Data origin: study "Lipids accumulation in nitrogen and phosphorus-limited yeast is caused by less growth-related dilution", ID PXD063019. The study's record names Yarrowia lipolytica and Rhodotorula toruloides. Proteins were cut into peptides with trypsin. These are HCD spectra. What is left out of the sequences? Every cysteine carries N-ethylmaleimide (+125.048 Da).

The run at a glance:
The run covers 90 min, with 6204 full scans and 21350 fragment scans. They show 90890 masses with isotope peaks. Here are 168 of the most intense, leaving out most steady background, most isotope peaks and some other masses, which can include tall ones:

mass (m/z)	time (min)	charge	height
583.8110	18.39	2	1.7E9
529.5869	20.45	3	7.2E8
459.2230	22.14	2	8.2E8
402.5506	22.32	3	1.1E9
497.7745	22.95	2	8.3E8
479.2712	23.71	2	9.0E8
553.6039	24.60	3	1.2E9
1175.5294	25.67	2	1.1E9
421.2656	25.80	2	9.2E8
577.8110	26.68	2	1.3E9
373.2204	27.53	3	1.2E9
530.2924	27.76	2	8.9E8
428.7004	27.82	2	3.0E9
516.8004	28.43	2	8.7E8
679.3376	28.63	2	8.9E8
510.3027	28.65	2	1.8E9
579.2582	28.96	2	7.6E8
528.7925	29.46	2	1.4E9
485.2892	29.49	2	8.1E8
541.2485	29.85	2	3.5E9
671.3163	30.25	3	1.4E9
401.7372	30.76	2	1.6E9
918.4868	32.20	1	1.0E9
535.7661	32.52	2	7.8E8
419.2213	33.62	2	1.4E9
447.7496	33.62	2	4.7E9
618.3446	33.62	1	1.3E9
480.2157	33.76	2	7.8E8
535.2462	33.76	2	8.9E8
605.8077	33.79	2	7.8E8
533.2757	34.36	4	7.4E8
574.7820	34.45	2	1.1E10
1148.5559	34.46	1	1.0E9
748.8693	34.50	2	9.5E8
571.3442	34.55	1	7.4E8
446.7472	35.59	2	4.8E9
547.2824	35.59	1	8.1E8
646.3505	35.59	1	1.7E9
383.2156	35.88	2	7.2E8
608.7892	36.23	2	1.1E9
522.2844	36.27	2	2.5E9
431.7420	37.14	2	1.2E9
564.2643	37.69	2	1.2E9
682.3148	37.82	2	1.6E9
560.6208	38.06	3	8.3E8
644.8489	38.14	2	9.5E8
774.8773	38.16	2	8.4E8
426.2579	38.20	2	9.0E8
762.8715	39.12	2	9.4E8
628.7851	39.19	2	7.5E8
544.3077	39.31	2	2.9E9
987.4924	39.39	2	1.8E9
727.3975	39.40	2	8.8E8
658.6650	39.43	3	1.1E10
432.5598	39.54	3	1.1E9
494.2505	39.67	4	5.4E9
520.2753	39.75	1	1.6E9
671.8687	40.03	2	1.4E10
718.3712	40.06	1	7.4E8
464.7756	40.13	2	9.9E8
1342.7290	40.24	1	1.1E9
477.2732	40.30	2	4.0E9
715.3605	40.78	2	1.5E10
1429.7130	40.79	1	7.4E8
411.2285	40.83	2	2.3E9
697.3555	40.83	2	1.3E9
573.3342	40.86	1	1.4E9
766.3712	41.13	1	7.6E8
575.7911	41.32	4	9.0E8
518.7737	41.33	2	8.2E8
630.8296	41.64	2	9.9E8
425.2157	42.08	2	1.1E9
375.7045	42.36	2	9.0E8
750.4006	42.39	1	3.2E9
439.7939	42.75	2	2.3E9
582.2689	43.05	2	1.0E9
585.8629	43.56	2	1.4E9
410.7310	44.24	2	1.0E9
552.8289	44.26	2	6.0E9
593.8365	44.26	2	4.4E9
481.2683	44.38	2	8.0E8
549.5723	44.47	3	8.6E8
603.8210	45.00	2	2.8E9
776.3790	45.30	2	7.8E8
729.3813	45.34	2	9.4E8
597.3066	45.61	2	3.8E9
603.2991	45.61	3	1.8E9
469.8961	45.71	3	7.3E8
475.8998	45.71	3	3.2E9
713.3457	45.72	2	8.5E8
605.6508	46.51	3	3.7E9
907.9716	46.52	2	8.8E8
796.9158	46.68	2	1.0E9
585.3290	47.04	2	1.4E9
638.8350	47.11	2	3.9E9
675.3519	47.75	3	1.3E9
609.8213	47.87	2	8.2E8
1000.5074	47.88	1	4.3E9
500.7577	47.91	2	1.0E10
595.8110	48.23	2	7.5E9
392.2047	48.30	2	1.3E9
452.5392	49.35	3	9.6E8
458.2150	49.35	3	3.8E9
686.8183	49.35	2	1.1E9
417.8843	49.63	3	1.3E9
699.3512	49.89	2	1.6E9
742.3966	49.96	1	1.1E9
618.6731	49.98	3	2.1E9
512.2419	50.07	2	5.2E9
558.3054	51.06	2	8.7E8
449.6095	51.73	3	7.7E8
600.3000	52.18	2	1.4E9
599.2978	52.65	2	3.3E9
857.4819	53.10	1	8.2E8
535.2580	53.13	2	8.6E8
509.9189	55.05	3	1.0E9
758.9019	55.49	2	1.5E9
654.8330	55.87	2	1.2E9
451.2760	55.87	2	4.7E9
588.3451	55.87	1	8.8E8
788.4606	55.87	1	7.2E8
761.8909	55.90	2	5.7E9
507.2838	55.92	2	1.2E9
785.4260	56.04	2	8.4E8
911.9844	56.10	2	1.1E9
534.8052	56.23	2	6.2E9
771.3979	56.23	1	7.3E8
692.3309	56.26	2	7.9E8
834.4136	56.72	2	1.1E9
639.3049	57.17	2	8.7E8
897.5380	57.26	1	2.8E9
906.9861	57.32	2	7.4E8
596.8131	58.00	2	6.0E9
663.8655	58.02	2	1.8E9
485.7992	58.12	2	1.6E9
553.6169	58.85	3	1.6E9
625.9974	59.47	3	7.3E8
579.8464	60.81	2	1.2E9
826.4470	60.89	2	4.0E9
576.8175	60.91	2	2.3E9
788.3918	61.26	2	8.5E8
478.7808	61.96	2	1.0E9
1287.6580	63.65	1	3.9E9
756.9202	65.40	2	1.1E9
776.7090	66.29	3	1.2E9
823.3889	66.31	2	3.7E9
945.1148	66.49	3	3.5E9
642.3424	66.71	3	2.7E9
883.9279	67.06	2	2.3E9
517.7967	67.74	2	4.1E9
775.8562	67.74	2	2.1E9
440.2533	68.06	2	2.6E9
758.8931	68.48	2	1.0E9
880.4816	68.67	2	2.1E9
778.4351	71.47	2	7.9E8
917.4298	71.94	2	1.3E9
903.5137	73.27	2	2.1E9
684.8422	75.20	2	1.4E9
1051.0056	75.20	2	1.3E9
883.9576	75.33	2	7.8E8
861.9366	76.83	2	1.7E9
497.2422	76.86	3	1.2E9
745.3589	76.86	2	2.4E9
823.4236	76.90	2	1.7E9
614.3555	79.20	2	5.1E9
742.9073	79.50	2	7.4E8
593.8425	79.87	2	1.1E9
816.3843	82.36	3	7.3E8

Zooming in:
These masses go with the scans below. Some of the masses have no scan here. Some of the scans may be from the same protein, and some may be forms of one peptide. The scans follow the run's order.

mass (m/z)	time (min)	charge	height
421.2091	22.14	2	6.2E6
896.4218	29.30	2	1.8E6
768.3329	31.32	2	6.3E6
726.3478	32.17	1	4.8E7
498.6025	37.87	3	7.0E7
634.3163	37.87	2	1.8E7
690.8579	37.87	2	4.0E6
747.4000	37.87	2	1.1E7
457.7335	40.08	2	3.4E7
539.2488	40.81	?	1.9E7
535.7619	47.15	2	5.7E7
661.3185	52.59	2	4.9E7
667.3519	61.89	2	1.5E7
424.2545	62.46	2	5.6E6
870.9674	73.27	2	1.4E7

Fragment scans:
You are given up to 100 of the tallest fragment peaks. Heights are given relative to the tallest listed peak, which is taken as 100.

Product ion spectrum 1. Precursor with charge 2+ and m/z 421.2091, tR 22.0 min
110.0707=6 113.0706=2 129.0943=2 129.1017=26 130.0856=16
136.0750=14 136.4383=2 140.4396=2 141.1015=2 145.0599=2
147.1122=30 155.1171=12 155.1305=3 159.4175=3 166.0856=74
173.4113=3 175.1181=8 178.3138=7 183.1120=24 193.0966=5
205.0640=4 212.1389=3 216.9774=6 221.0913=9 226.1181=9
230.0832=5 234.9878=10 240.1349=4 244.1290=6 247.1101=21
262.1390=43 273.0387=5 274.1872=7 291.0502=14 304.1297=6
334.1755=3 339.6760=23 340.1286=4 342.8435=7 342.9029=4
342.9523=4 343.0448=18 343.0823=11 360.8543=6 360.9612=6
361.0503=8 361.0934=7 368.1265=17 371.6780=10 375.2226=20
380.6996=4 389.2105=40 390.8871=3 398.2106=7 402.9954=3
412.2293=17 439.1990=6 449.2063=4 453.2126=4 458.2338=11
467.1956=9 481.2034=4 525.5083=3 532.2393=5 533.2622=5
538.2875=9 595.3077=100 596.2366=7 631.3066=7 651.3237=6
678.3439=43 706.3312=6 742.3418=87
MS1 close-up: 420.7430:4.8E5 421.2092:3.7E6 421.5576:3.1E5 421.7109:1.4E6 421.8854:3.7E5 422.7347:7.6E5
Best candidate: VM[+15.9949]GYIDK
Conf.: confident
Source protein: Clathrin heavy chain (FGENESH: predicted gene_5.177, A0A0K3CHW1)
Ion assignments: y1 = 147.11 | y2 = 262.14 | y3 = 375.22 | y4 = 538.29 | y5 = 595.31 | y6 = 742.34 | y6 2+ = 371.68 | b2 = 247.11 | b3 = 304.13 | b4 = 467.20 | y1-H2O = 129.10 | y1-NH3 = 130.09 | y2-H2O = 244.13 | y6-CH4SO = 678.34 | y6-CH4SO 2+ = 339.68 | b2-CH4SO = 183.11 | b3-CH4SO = 240.13 | b6-CH4SO = 631.31 | a4 = 439.20 | parent-CH4SO 2+ = 389.21 | GYI internal = 334.18 | M[+15.9949]GY internal = 368.13 | imm(Y) = 136.08

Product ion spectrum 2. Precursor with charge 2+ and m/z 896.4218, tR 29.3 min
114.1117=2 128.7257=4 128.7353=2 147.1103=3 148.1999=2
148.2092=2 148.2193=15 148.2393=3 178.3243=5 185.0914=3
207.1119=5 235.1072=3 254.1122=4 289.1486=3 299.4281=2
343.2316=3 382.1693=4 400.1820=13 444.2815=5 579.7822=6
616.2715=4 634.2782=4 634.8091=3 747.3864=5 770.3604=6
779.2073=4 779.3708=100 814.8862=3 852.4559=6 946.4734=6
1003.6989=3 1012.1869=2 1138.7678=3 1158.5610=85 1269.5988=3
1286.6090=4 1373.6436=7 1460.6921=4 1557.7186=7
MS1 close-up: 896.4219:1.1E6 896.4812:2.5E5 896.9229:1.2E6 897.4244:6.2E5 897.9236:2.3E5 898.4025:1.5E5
Best candidate: YAPSSQPDAQTSDTPVK
Conf.: confident
Source protein: Clathrin heavy chain (FGENESH: predicted gene_5.177, A0A0K3CHW1)
Ion assignments: y1 = 147.11 | y3 = 343.23 | y4 = 444.28 | y7 = 747.39 | y9 = 946.47 | y11 = 1158.56 | y11 2+ = 579.78 | y12 = 1286.61 | y13 = 1373.64 | y14 = 1460.69 | y15 = 1557.72 | y15 2+ = 779.37 | y16 2+ = 814.89 | b2 = 235.11 | b6 = 634.28 | y12-NH3 = 1269.60 | y12-H2O 2+ = 634.81 | y15-H2O 2+ = 770.36 | b6-H2O = 616.27 | a2 = 207.11 | PS internal = 185.09 | PSSQ internal = 400.18

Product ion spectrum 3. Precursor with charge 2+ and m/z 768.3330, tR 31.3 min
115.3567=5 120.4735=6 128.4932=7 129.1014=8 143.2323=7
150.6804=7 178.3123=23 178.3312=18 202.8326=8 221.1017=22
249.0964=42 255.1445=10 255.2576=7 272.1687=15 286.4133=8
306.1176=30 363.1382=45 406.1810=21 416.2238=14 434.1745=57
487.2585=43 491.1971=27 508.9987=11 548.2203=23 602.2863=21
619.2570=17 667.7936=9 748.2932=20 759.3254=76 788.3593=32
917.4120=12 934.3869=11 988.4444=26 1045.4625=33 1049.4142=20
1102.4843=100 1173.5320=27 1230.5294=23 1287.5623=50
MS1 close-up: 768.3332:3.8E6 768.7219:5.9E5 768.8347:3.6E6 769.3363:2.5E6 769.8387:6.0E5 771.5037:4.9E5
Best candidate: [-17.0265]-QHGGAGGAEWDAGSPR
Conf.: confident
Source protein: BY PROTMAP: gi|342319129|gb|EGU11080.1| Aldo-keto reductase [Rhodotorula glutinis ATCC 204091] (FGENESH: predicted gene_3.47, A0A0K3CB18)
Ion assignments: y2 = 272.17 | y4 = 416.22 | y5 = 487.26 | y6 = 602.29 | y7 = 788.36 | y8 = 917.41 | y9 = 988.44 | y10 = 1045.46 | y11 = 1102.48 | y12 = 1173.53 | y13 = 1230.53 | y14 = 1287.56 | b2 = 249.10 | b3 = 306.12 | b4 = 363.14 | b5 = 434.17 | b6 = 491.20 | b7 = 548.22 | b8 = 619.26 | b9 = 748.29 | b10 = 934.39 | b11 = 1049.41 | y2-NH3 = 255.14 | a2 = 221.10 | a5 = 406.18 | parent-H2O 2+ = 759.33

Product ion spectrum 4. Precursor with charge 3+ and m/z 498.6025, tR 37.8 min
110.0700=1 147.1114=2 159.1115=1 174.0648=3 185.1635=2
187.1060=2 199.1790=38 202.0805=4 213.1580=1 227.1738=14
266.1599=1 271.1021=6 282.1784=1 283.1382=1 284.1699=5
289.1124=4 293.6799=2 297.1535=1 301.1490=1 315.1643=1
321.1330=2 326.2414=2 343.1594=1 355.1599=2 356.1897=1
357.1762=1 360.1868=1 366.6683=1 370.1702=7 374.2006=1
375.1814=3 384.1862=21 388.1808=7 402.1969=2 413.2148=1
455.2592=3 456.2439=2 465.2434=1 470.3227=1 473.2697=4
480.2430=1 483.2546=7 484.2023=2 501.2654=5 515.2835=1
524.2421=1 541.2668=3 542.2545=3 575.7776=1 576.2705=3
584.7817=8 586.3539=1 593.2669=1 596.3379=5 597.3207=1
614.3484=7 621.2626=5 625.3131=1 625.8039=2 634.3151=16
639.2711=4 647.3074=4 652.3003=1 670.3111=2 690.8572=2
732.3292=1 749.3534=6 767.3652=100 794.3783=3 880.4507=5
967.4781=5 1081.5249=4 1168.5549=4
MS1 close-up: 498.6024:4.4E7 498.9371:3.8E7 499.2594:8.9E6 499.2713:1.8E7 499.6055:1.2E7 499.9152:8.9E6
Best candidate: LIVSNSIPQEEHK
Conf.: confident
Source protein: ribose-phosphate diphosphokinase (RHTO0S_20e01882g, A0A061BFP0)
Ion assignments: y1 = 147.11 | y2 = 284.17 | y3 = 413.21 | y4 = 542.25 | y5 = 670.31 | y6 = 767.37 | y6 2+ = 384.19 | y7 = 880.45 | y8 = 967.48 | y9 = 1081.52 | y9 2+ = 541.27 | y10 = 1168.55 | y10 2+ = 584.78 | y11 2+ = 634.32 | y12 2+ = 690.86 | b2 = 227.17 | b3 = 326.24 | b6 = 614.35 | y2-H2O = 266.16 | y4-H2O = 524.24 | y5-H2O = 652.30 | y6-H2O = 749.35 | y6-H2O 2+ = 375.18 | y10-H2O 2+ = 575.78 | y10-NH3 2+ = 576.27 | y11-H2O 2+ = 625.31 | y11-NH3 2+ = 625.80 | b6-H2O = 596.34 | b6-NH3 = 597.32 | a2 = 199.18 | a6 = 586.35 | VS-CO internal = 159.11 | IV-CO internal = 185.16 | VS internal = 187.11 | SN internal = 202.08 | IV internal = 213.16 | SNS-H2O internal = 271.10 | VSN-H2O internal = 283.14 | SNS internal = 289.11 | NSI-H2O internal = 297.15 | VSN internal = 301.15 | NSI internal = 315.16 | PQE internal = 355.16 | VSNS internal = 388.18 | SNSI internal = 402.20 | PQEE internal = 484.20 | PQEEH internal = 621.26 | imm(H) = 110.07

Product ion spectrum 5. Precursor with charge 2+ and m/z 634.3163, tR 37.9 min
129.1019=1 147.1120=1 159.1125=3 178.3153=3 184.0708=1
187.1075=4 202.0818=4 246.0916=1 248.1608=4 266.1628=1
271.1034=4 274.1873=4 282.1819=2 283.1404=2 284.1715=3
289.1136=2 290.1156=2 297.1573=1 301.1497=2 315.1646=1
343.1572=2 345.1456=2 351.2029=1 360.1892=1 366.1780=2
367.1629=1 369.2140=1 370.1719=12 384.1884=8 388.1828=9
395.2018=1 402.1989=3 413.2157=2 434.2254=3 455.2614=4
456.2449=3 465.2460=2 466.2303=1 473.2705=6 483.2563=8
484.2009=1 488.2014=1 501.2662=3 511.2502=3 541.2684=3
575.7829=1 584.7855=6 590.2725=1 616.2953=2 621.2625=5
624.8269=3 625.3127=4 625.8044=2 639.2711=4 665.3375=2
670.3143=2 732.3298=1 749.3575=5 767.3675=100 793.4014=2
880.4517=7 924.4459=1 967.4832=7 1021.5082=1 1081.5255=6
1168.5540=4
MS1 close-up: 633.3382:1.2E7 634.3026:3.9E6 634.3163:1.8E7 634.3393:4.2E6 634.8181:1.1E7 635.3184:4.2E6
Relative to scan 4, the neutral mass is about 226.17 Da lighter. The two peak together, so the shorter may have broken off the longer in the ion source. Recurring here: that scan's y6, y6 2+, y7, y8, y9, y9 2+, y10 and y10 2+. Shifted by that mass: that scan's b6 to 388.18 (b4 here).
Best candidate: VSNSIPQEEHK
Conf.: confident
Source protein: ribose-phosphate diphosphokinase (RHTO0S_20e01882g, A0A061BFP0)
Ion assignments: y1 = 147.11 | y2 = 284.17 | y3 = 413.22 | y5 = 670.31 | y6 = 767.37 | y6 2+ = 384.19 | y7 = 880.45 | y8 = 967.48 | y9 = 1081.53 | y9 2+ = 541.27 | y10 = 1168.55 | y10 2+ = 584.79 | b2 = 187.11 | b3 = 301.15 | b4 = 388.18 | b5 = 501.27 | y1-H2O = 129.10 | y2-H2O = 266.16 | y3-H2O = 395.20 | y6-H2O = 749.36 | y10-H2O 2+ = 575.78 | b3-H2O = 283.14 | b4-H2O = 370.17 | b5-H2O = 483.26 | a2 = 159.11 | a4 = 360.19 | a5 = 473.27 | parent-H2O 2+ = 625.31 | parent-NH3 2+ = 625.80 | SN-H2O internal = 184.07 | SN internal = 202.08 | SNS-H2O internal = 271.10 | SNS internal = 289.11 | NSI-H2O internal = 297.16 | NSI internal = 315.16 | SNSI internal = 402.20 | PQEE internal = 484.20 | PQEEH internal = 621.26

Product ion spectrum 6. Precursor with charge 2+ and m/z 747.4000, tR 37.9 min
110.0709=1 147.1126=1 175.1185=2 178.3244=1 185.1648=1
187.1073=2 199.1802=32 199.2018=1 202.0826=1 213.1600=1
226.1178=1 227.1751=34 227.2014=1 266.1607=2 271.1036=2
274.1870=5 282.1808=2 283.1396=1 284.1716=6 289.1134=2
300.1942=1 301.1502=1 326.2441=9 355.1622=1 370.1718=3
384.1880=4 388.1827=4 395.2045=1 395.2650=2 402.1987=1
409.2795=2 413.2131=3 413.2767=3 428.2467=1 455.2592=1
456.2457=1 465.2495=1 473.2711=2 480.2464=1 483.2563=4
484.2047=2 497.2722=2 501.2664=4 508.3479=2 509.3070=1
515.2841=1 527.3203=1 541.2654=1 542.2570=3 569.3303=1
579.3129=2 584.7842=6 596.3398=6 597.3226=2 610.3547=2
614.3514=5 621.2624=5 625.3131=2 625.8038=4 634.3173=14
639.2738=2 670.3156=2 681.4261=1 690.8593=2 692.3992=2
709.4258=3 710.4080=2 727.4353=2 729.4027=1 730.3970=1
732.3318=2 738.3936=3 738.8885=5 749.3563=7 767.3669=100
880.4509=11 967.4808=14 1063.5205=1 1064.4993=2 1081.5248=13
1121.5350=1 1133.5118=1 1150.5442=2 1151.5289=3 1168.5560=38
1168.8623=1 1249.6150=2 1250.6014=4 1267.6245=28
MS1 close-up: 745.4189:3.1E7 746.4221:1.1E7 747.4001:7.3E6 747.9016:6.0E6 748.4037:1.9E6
The same neutral mass as scan 4, at another charge and at about the same time. Recurring here: that scan's y7, y8, y9, y9 2+, y10, y10 2+, y11 2+ and y12 2+.
Best candidate: LIVSNSIPQEEHK
Conf.: confident
Source protein: ribose-phosphate diphosphokinase (RHTO0S_20e01882g, A0A061BFP0)
Ion assignments: y1 = 147.11 | y2 = 284.17 | y3 = 413.21 | y4 = 542.26 | y5 = 670.32 | y6 = 767.37 | y6 2+ = 384.19 | y7 = 880.45 | y8 = 967.48 | y9 = 1081.52 | y9 2+ = 541.27 | y10 = 1168.56 | y10 2+ = 584.78 | y11 = 1267.62 | y11 2+ = 634.32 | y12 2+ = 690.86 | b2 = 227.18 | b3 = 326.24 | b4 = 413.28 | b5 = 527.32 | b6 = 614.35 | b7 = 727.44 | y2-H2O = 266.16 | y3-H2O = 395.20 | y6-H2O = 749.36 | y9-H2O = 1063.52 | y9-NH3 = 1064.50 | y10-H2O = 1150.54 | y10-NH3 = 1151.53 | y11-H2O = 1249.62 | y11-NH3 = 1250.60 | y11-H2O 2+ = 625.31 | y11-NH3 2+ = 625.80 | b4-H2O = 395.27 | b5-H2O = 509.31 | b6-H2O = 596.34 | b6-NH3 = 597.32 | b7-H2O = 709.43 | b7-NH3 = 710.41 | a2 = 199.18 | parent-H2O 2+ = 738.39 | parent-NH3 2+ = 738.89 | IV-CO internal = 185.16 | VS internal = 187.11 | SN internal = 202.08 | IV internal = 213.16 | PQ internal = 226.12 | SNS-H2O internal = 271.10 | IVS-H2O internal = 282.18 | VSN-H2O internal = 283.14 | SNS internal = 289.11 | IVS internal = 300.19 | VSN internal = 301.15 | PQE internal = 355.16 | VSNS internal = 388.18 | SNSI internal = 402.20 | PQEE internal = 484.20 | PQEEH internal = 621.26 | imm(H) = 110.07

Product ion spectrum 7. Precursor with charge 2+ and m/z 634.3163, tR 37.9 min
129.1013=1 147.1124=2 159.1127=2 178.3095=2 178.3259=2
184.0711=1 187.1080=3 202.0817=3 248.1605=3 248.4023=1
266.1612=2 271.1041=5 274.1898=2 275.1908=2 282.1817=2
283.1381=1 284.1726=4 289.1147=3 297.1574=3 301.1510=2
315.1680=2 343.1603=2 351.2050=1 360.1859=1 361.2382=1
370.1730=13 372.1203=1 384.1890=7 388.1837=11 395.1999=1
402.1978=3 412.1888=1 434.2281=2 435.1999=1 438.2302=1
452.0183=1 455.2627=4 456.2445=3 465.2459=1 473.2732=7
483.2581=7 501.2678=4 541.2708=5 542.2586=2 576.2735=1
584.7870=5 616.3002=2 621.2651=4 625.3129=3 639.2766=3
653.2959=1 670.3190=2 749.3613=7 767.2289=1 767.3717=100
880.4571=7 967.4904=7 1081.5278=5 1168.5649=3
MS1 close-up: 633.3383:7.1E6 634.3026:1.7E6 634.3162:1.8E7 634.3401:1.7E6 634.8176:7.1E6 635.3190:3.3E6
The same precursor as scan 5 and at about the same time. The peaks in common include that scan's y6, y6 2+, y7, y8, y9, y9 2+, y10 and y10 2+.
Best candidate: VSNSIPQEEHK
Conf.: confident
Source protein: ribose-phosphate diphosphokinase (RHTO0S_20e01882g, A0A061BFP0)
Ion assignments: y1 = 147.11 | y2 = 284.17 | y4 = 542.26 | y5 = 670.32 | y6 = 767.37 | y6 2+ = 384.19 | y7 = 880.46 | y8 = 967.49 | y9 = 1081.53 | y9 2+ = 541.27 | y10 = 1168.56 | y10 2+ = 584.79 | b2 = 187.11 | b3 = 301.15 | b4 = 388.18 | b5 = 501.27 | y1-H2O = 129.10 | y2-H2O = 266.16 | y3-H2O = 395.20 | y5-NH3 = 653.30 | y6-H2O = 749.36 | y10-NH3 2+ = 576.27 | b3-H2O = 283.14 | b4-H2O = 370.17 | b5-H2O = 483.26 | a2 = 159.11 | a4 = 360.19 | a5 = 473.27 | parent-H2O 2+ = 625.31 | SN-H2O internal = 184.07 | SN internal = 202.08 | SNS-H2O internal = 271.10 | SNS internal = 289.11 | NSI-H2O internal = 297.16 | NSI internal = 315.17 | SNSI internal = 402.20 | PQEEH internal = 621.27

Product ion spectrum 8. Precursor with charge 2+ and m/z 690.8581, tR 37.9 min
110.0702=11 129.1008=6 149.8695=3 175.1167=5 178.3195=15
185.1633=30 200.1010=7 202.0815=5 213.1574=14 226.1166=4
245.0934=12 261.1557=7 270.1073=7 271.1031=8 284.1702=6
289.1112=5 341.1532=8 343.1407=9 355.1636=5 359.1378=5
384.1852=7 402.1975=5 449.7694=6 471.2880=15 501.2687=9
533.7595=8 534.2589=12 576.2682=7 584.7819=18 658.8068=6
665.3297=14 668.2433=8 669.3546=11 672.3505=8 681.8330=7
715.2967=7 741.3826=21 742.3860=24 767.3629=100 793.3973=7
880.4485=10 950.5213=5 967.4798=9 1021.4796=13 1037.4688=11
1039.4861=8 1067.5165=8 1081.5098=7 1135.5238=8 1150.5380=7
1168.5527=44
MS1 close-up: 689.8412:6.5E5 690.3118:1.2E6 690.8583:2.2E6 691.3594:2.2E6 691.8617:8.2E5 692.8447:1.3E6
Against scan 5, this peptide measures about 113.08 Da heavier. The two peak together, so the shorter may have broken off the longer in the ion source. The peaks in common include scan 5's y2, y6, y6 2+, y7, y8, y10 and y10 2+. Moved by the same mass: scan 5's b4 to 501.27 (b5 here).
Best candidate: IVSNSIPQEEHK
Conf.: confident
Source protein: ribose-phosphate diphosphokinase (RHTO0S_20e01882g, A0A061BFP0)
Ion assignments: y2 = 284.17 | y6 = 767.36 | y6 2+ = 384.19 | y7 = 880.45 | y8 = 967.48 | y10 = 1168.55 | y10 2+ = 584.78 | b2 = 213.16 | b5 = 501.27 | y1-H2O = 129.10 | y10-H2O = 1150.54 | y10-NH3 2+ = 576.27 | a2 = 185.16 | SN internal = 202.08 | PQ internal = 226.12 | SNS-H2O internal = 271.10 | SNS internal = 289.11 | SNSI internal = 402.20 | imm(H) = 110.07

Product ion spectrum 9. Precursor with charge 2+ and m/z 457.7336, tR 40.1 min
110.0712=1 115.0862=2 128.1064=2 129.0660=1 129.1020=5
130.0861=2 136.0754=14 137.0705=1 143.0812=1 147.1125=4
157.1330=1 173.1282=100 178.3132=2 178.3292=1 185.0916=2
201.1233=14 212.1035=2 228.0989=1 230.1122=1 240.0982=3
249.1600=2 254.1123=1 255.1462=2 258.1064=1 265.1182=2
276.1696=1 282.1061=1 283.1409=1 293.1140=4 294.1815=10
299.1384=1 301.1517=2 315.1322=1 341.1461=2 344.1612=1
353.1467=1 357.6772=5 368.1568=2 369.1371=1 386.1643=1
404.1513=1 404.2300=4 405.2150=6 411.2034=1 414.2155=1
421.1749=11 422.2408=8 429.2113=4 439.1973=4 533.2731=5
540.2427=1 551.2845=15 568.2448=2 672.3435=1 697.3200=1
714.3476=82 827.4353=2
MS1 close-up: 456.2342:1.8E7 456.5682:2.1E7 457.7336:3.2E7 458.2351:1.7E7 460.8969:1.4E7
Best candidate: SLYEQFK
Conf.: confident
Source protein: FGENESH: predicted gene_2.420 protein (FGENESH: predicted gene_2.420, A0A0K3CA39)
Ion assignments: y1 = 147.11 | y2 = 294.18 | y3 = 422.24 | y4 = 551.28 | y5 = 714.35 | y5 2+ = 357.68 | y6 = 827.44 | y6 2+ = 414.22 | b2 = 201.12 | y1-H2O = 129.10 | y1-NH3 = 130.09 | y2-H2O = 276.17 | y3-H2O = 404.23 | y3-NH3 = 405.22 | y4-H2O = 533.27 | y5-NH3 = 697.32 | a2 = 173.13 | YE-CO internal = 265.12 | YE internal = 293.11 | YEQ internal = 421.17 | YEQF internal = 568.24 | imm(Y) = 136.08

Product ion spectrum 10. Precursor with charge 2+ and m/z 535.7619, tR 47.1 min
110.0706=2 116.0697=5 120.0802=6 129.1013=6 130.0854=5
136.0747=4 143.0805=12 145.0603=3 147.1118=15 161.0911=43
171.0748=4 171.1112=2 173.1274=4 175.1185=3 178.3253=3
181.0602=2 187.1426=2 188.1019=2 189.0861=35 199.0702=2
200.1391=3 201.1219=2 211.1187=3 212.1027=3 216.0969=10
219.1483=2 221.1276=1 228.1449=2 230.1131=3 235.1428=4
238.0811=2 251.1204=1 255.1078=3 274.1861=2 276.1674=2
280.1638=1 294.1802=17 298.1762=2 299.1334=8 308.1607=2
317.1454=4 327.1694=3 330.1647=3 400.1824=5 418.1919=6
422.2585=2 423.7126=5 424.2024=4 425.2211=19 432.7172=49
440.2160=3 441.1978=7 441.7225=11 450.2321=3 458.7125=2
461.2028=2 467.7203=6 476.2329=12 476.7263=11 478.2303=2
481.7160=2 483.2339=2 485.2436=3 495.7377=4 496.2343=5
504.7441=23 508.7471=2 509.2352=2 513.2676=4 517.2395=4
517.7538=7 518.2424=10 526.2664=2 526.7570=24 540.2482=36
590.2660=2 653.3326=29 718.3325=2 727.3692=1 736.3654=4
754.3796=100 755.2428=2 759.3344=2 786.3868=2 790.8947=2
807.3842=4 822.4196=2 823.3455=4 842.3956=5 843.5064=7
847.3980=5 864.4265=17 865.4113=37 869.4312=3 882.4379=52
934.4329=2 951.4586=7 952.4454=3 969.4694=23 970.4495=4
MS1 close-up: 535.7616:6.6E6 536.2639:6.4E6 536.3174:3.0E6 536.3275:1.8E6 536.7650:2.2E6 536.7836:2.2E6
Best candidate: TSQTIDMFK
Conf.: confident
Source protein: Clathrin heavy chain (FGENESH: predicted gene_5.177, A0A0K3CHW1)
Ion assignments: y1 = 147.11 | y2 = 294.18 | y3 = 425.22 | y4 = 540.25 | y5 = 653.33 | y5 2+ = 327.17 | y6 = 754.38 | y7 = 882.44 | y7 2+ = 441.72 | y8 = 969.47 | y8 2+ = 485.24 | b2 = 189.09 | b3 = 317.15 | b4 = 418.19 | y1-H2O = 129.10 | y1-NH3 = 130.09 | y6-H2O = 736.37 | y7-H2O = 864.43 | y7-NH3 = 865.41 | y7-H2O 2+ = 432.72 | y8-H2O = 951.46 | y8-NH3 = 952.45 | y8-H2O 2+ = 476.23 | y8-NH3 2+ = 476.73 | b2-H2O = 171.07 | b3-H2O = 299.13 | b4-H2O = 400.18 | b5-H2O = 513.27 | b7-H2O = 759.33 | a2 = 161.09 | parent-H2O 2+ = 526.76 | SQ-CO internal = 188.10 | QT-H2O internal = 212.10 | SQ internal = 216.10 | QT internal = 230.11 | TID internal = 330.16 | TIDM internal = 461.20 | imm(F) = 120.08

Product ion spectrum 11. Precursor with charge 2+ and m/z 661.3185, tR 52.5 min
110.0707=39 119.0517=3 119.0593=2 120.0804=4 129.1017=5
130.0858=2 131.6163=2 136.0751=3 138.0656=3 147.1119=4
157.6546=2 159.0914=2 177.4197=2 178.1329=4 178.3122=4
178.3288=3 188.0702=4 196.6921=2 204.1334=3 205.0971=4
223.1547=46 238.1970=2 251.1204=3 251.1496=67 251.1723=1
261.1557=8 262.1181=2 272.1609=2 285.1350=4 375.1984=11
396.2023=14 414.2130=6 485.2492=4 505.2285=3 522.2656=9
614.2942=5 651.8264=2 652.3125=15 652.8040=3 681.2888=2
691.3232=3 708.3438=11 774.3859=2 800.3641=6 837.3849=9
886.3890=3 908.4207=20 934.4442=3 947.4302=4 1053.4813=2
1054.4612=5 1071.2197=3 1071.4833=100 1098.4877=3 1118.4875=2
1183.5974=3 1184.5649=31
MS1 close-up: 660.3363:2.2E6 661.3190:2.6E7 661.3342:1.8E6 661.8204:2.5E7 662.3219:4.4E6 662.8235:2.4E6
Best candidate: HLYAEWFNGGK
Conf.: confident
Source protein: FGENESH: predicted gene_2.420 protein (FGENESH: predicted gene_2.420, A0A0K3CA39)
Ion assignments: y1 = 147.11 | y2 = 204.13 | y3 = 261.16 | y4 = 375.20 | y5 = 522.27 | y6 = 708.34 | y7 = 837.38 | y8 = 908.42 | y9 = 1071.48 | y10 = 1184.56 | b2 = 251.15 | b3 = 414.21 | b4 = 485.25 | b5 = 614.29 | b6 = 800.36 | b7 = 947.43 | b9 = 1118.49 | y1-H2O = 129.10 | y1-NH3 = 130.09 | y6-NH3 = 691.32 | y9-H2O = 1053.48 | y9-NH3 = 1054.46 | b3-H2O = 396.20 | a2 = 223.15 | parent-H2O 2+ = 652.31 | parent-NH3 2+ = 652.80 | FN internal = 262.12 | imm(H) = 110.07 | imm(F) = 120.08 | imm(Y) = 136.08 | imm(W) = 159.09

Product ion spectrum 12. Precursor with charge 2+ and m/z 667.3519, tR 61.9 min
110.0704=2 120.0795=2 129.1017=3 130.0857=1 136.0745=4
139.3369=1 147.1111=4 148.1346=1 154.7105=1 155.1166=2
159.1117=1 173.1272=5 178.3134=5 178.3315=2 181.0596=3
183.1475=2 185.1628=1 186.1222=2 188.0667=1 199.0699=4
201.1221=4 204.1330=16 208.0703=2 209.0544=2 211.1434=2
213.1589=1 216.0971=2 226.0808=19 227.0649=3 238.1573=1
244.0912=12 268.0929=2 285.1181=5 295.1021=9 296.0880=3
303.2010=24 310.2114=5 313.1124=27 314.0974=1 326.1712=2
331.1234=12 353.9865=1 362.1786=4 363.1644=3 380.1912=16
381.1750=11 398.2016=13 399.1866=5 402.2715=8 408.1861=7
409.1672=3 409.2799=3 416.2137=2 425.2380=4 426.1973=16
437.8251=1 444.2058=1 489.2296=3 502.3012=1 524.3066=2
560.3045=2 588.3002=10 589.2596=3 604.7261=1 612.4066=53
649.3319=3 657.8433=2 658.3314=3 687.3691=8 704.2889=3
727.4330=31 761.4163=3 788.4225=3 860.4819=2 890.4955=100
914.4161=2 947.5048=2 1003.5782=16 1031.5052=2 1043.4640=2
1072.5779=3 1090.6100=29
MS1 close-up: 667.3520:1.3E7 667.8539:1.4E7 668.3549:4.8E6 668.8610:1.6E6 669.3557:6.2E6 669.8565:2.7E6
Best candidate: ENSIYDPLVVGK
Conf.: confident
Source protein: Clathrin heavy chain (FGENESH: predicted gene_5.177, A0A0K3CHW1)
Ion assignments: y1 = 147.11 | y2 = 204.13 | y3 = 303.20 | y4 = 402.27 | y6 = 612.41 | y7 = 727.43 | y8 = 890.50 | y9 = 1003.58 | y10 = 1090.61 | b2 = 244.09 | b3 = 331.12 | b4 = 444.21 | b9 = 1031.51 | y1-H2O = 129.10 | y1-NH3 = 130.09 | y2-H2O = 186.12 | b2-H2O = 226.08 | b2-NH3 = 227.06 | b3-H2O = 313.11 | b3-NH3 = 314.10 | b4-H2O = 426.20 | b5-H2O = 589.26 | b6-H2O = 704.29 | b8-H2O = 914.42 | a2 = 216.10 | a4 = 416.21 | SI-CO internal = 173.13 | PL-CO internal = 183.15 | LV-CO internal = 185.16 | SI internal = 201.12 | PL internal = 211.14 | LV internal = 213.16 | PLV internal = 310.21 | DPL internal = 326.17 | PLVV internal = 409.28 | DPLV internal = 425.24 | IYDP internal = 489.23 | imm(Y) = 136.07

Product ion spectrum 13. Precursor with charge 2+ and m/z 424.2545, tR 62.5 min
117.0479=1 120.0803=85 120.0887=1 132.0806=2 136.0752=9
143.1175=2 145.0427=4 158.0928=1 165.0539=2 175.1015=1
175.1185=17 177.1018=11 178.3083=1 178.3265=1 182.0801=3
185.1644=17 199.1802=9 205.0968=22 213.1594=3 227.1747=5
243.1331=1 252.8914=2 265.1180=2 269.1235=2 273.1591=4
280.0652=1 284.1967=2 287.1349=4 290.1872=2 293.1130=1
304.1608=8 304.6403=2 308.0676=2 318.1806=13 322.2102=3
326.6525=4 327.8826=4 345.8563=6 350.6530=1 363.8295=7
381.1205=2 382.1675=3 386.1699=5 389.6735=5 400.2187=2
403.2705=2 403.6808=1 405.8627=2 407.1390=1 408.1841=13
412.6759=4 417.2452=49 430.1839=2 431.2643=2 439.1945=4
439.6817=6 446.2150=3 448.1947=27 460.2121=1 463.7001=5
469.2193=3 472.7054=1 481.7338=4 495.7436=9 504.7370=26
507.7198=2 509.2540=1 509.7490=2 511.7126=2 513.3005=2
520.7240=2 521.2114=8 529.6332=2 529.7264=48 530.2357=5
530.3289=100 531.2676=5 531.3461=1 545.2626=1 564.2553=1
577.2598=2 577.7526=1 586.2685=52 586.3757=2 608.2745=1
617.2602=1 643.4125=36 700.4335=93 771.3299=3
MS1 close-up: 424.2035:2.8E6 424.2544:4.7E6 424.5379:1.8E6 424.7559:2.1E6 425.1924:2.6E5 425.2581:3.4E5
Best candidate: FGILLER
Conf.: confident
Source protein: Clathrin heavy chain (FGENESH: predicted gene_5.177, A0A0K3CHW1)
Ion assignments: y1 = 175.12 | y2 = 304.16 | y3 = 417.25 | y4 = 530.33 | y5 = 643.41 | y5 2+ = 322.21 | y6 = 700.43 | b2 = 205.10 | b3 = 318.18 | b4 = 431.26 | y1-NH3 = 158.09 | y2-NH3 = 287.13 | y3-NH3 = 400.22 | y4-NH3 = 513.30 | a2 = 177.10 | a3 = 290.19 | a4 = 403.27 | IL-CO internal = 199.18 | IL internal = 227.17 | LE internal = 243.13 | GIL internal = 284.20 | imm(F) = 120.08

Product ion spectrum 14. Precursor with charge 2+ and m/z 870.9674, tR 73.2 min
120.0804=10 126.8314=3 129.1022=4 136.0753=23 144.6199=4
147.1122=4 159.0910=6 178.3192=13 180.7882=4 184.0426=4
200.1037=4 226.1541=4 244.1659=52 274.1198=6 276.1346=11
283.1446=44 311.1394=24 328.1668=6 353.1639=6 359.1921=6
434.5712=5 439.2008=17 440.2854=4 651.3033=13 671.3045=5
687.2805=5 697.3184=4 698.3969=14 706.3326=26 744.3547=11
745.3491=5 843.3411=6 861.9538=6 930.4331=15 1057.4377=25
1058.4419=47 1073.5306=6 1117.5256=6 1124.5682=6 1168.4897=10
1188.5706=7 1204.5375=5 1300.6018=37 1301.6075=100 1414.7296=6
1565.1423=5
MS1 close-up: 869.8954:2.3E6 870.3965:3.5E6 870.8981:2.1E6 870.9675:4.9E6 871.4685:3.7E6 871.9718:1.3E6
Best candidate: QVVIIDM[+15.9949]LDPNNVVR
Conf.: fairly confident
Source protein: Clathrin heavy chain (FGENESH: predicted gene_5.177, A0A0K3CHW1)
Ion assignments: y6 = 698.40 | y9 = 1073.53 | y10 = 1188.57 | y12 = 1414.73 | b4 = 440.29 | y10-CH4SO = 1124.57 | parent-H2O 2+ = 861.95

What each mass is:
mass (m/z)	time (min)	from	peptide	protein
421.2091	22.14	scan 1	VM[+15.9949]GYIDK	Clathrin heavy chain (A0A0K3CHW1)
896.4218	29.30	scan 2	YAPSSQPDAQTSDTPVK	Clathrin heavy chain (A0A0K3CHW1)
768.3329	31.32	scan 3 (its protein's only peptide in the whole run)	[-17.0265]-QHGGAGGAEWDAGSPR	BY PROTMAP: gi|342319129|gb|EGU11080.1| Aldo-keto reductase [Rhodotorula glutinis ATCC 204091] (A0A0K3CB18) (rests on one peptide)
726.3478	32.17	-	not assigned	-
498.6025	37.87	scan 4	LIVSNSIPQEEHK	ribose-phosphate diphosphokinase (A0A061BFP0)
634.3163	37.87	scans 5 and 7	VSNSIPQEEHK	ribose-phosphate diphosphokinase (A0A061BFP0)
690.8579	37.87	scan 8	IVSNSIPQEEHK	ribose-phosphate diphosphokinase (A0A061BFP0)
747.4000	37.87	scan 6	LIVSNSIPQEEHK	ribose-phosphate diphosphokinase (A0A061BFP0)
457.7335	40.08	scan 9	SLYEQFK	FGENESH: predicted gene_2.420 protein (A0A0K3CA39)
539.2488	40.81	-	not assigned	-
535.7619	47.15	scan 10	TSQTIDMFK	Clathrin heavy chain (A0A0K3CHW1)
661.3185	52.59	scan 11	HLYAEWFNGGK	FGENESH: predicted gene_2.420 protein (A0A0K3CA39)
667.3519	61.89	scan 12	ENSIYDPLVVGK	Clathrin heavy chain (A0A0K3CHW1)
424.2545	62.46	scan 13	FGILLER	Clathrin heavy chain (A0A0K3CHW1)
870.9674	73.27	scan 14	QVVIIDM[+15.9949]LDPNNVVR	Clathrin heavy chain (A0A0K3CHW1)

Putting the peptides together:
- Scans 1, 2, 10, 12, 13 and 14: 6 peptides of Clathrin heavy chain (FGENESH: predicted gene_5.177, A0A0K3CHW1). These scans cover residues 48-62, 132-148, 406-414, 430-436, 909-920 and 1053-1059 of its 1662 residues.
- Scans 4, 5, 6, 7 and 8: 3 peptides of ribose-phosphate diphosphokinase (RHTO0S_20e01882g, A0A061BFP0). These scans cover residues 277-289 of its 365 residues.
- Scans 9 and 11: 2 peptides of FGENESH: predicted gene_2.420 protein (FGENESH: predicted gene_2.420, A0A0K3CA39). These scans cover residues 144-154 and 286-292 of its 861 residues.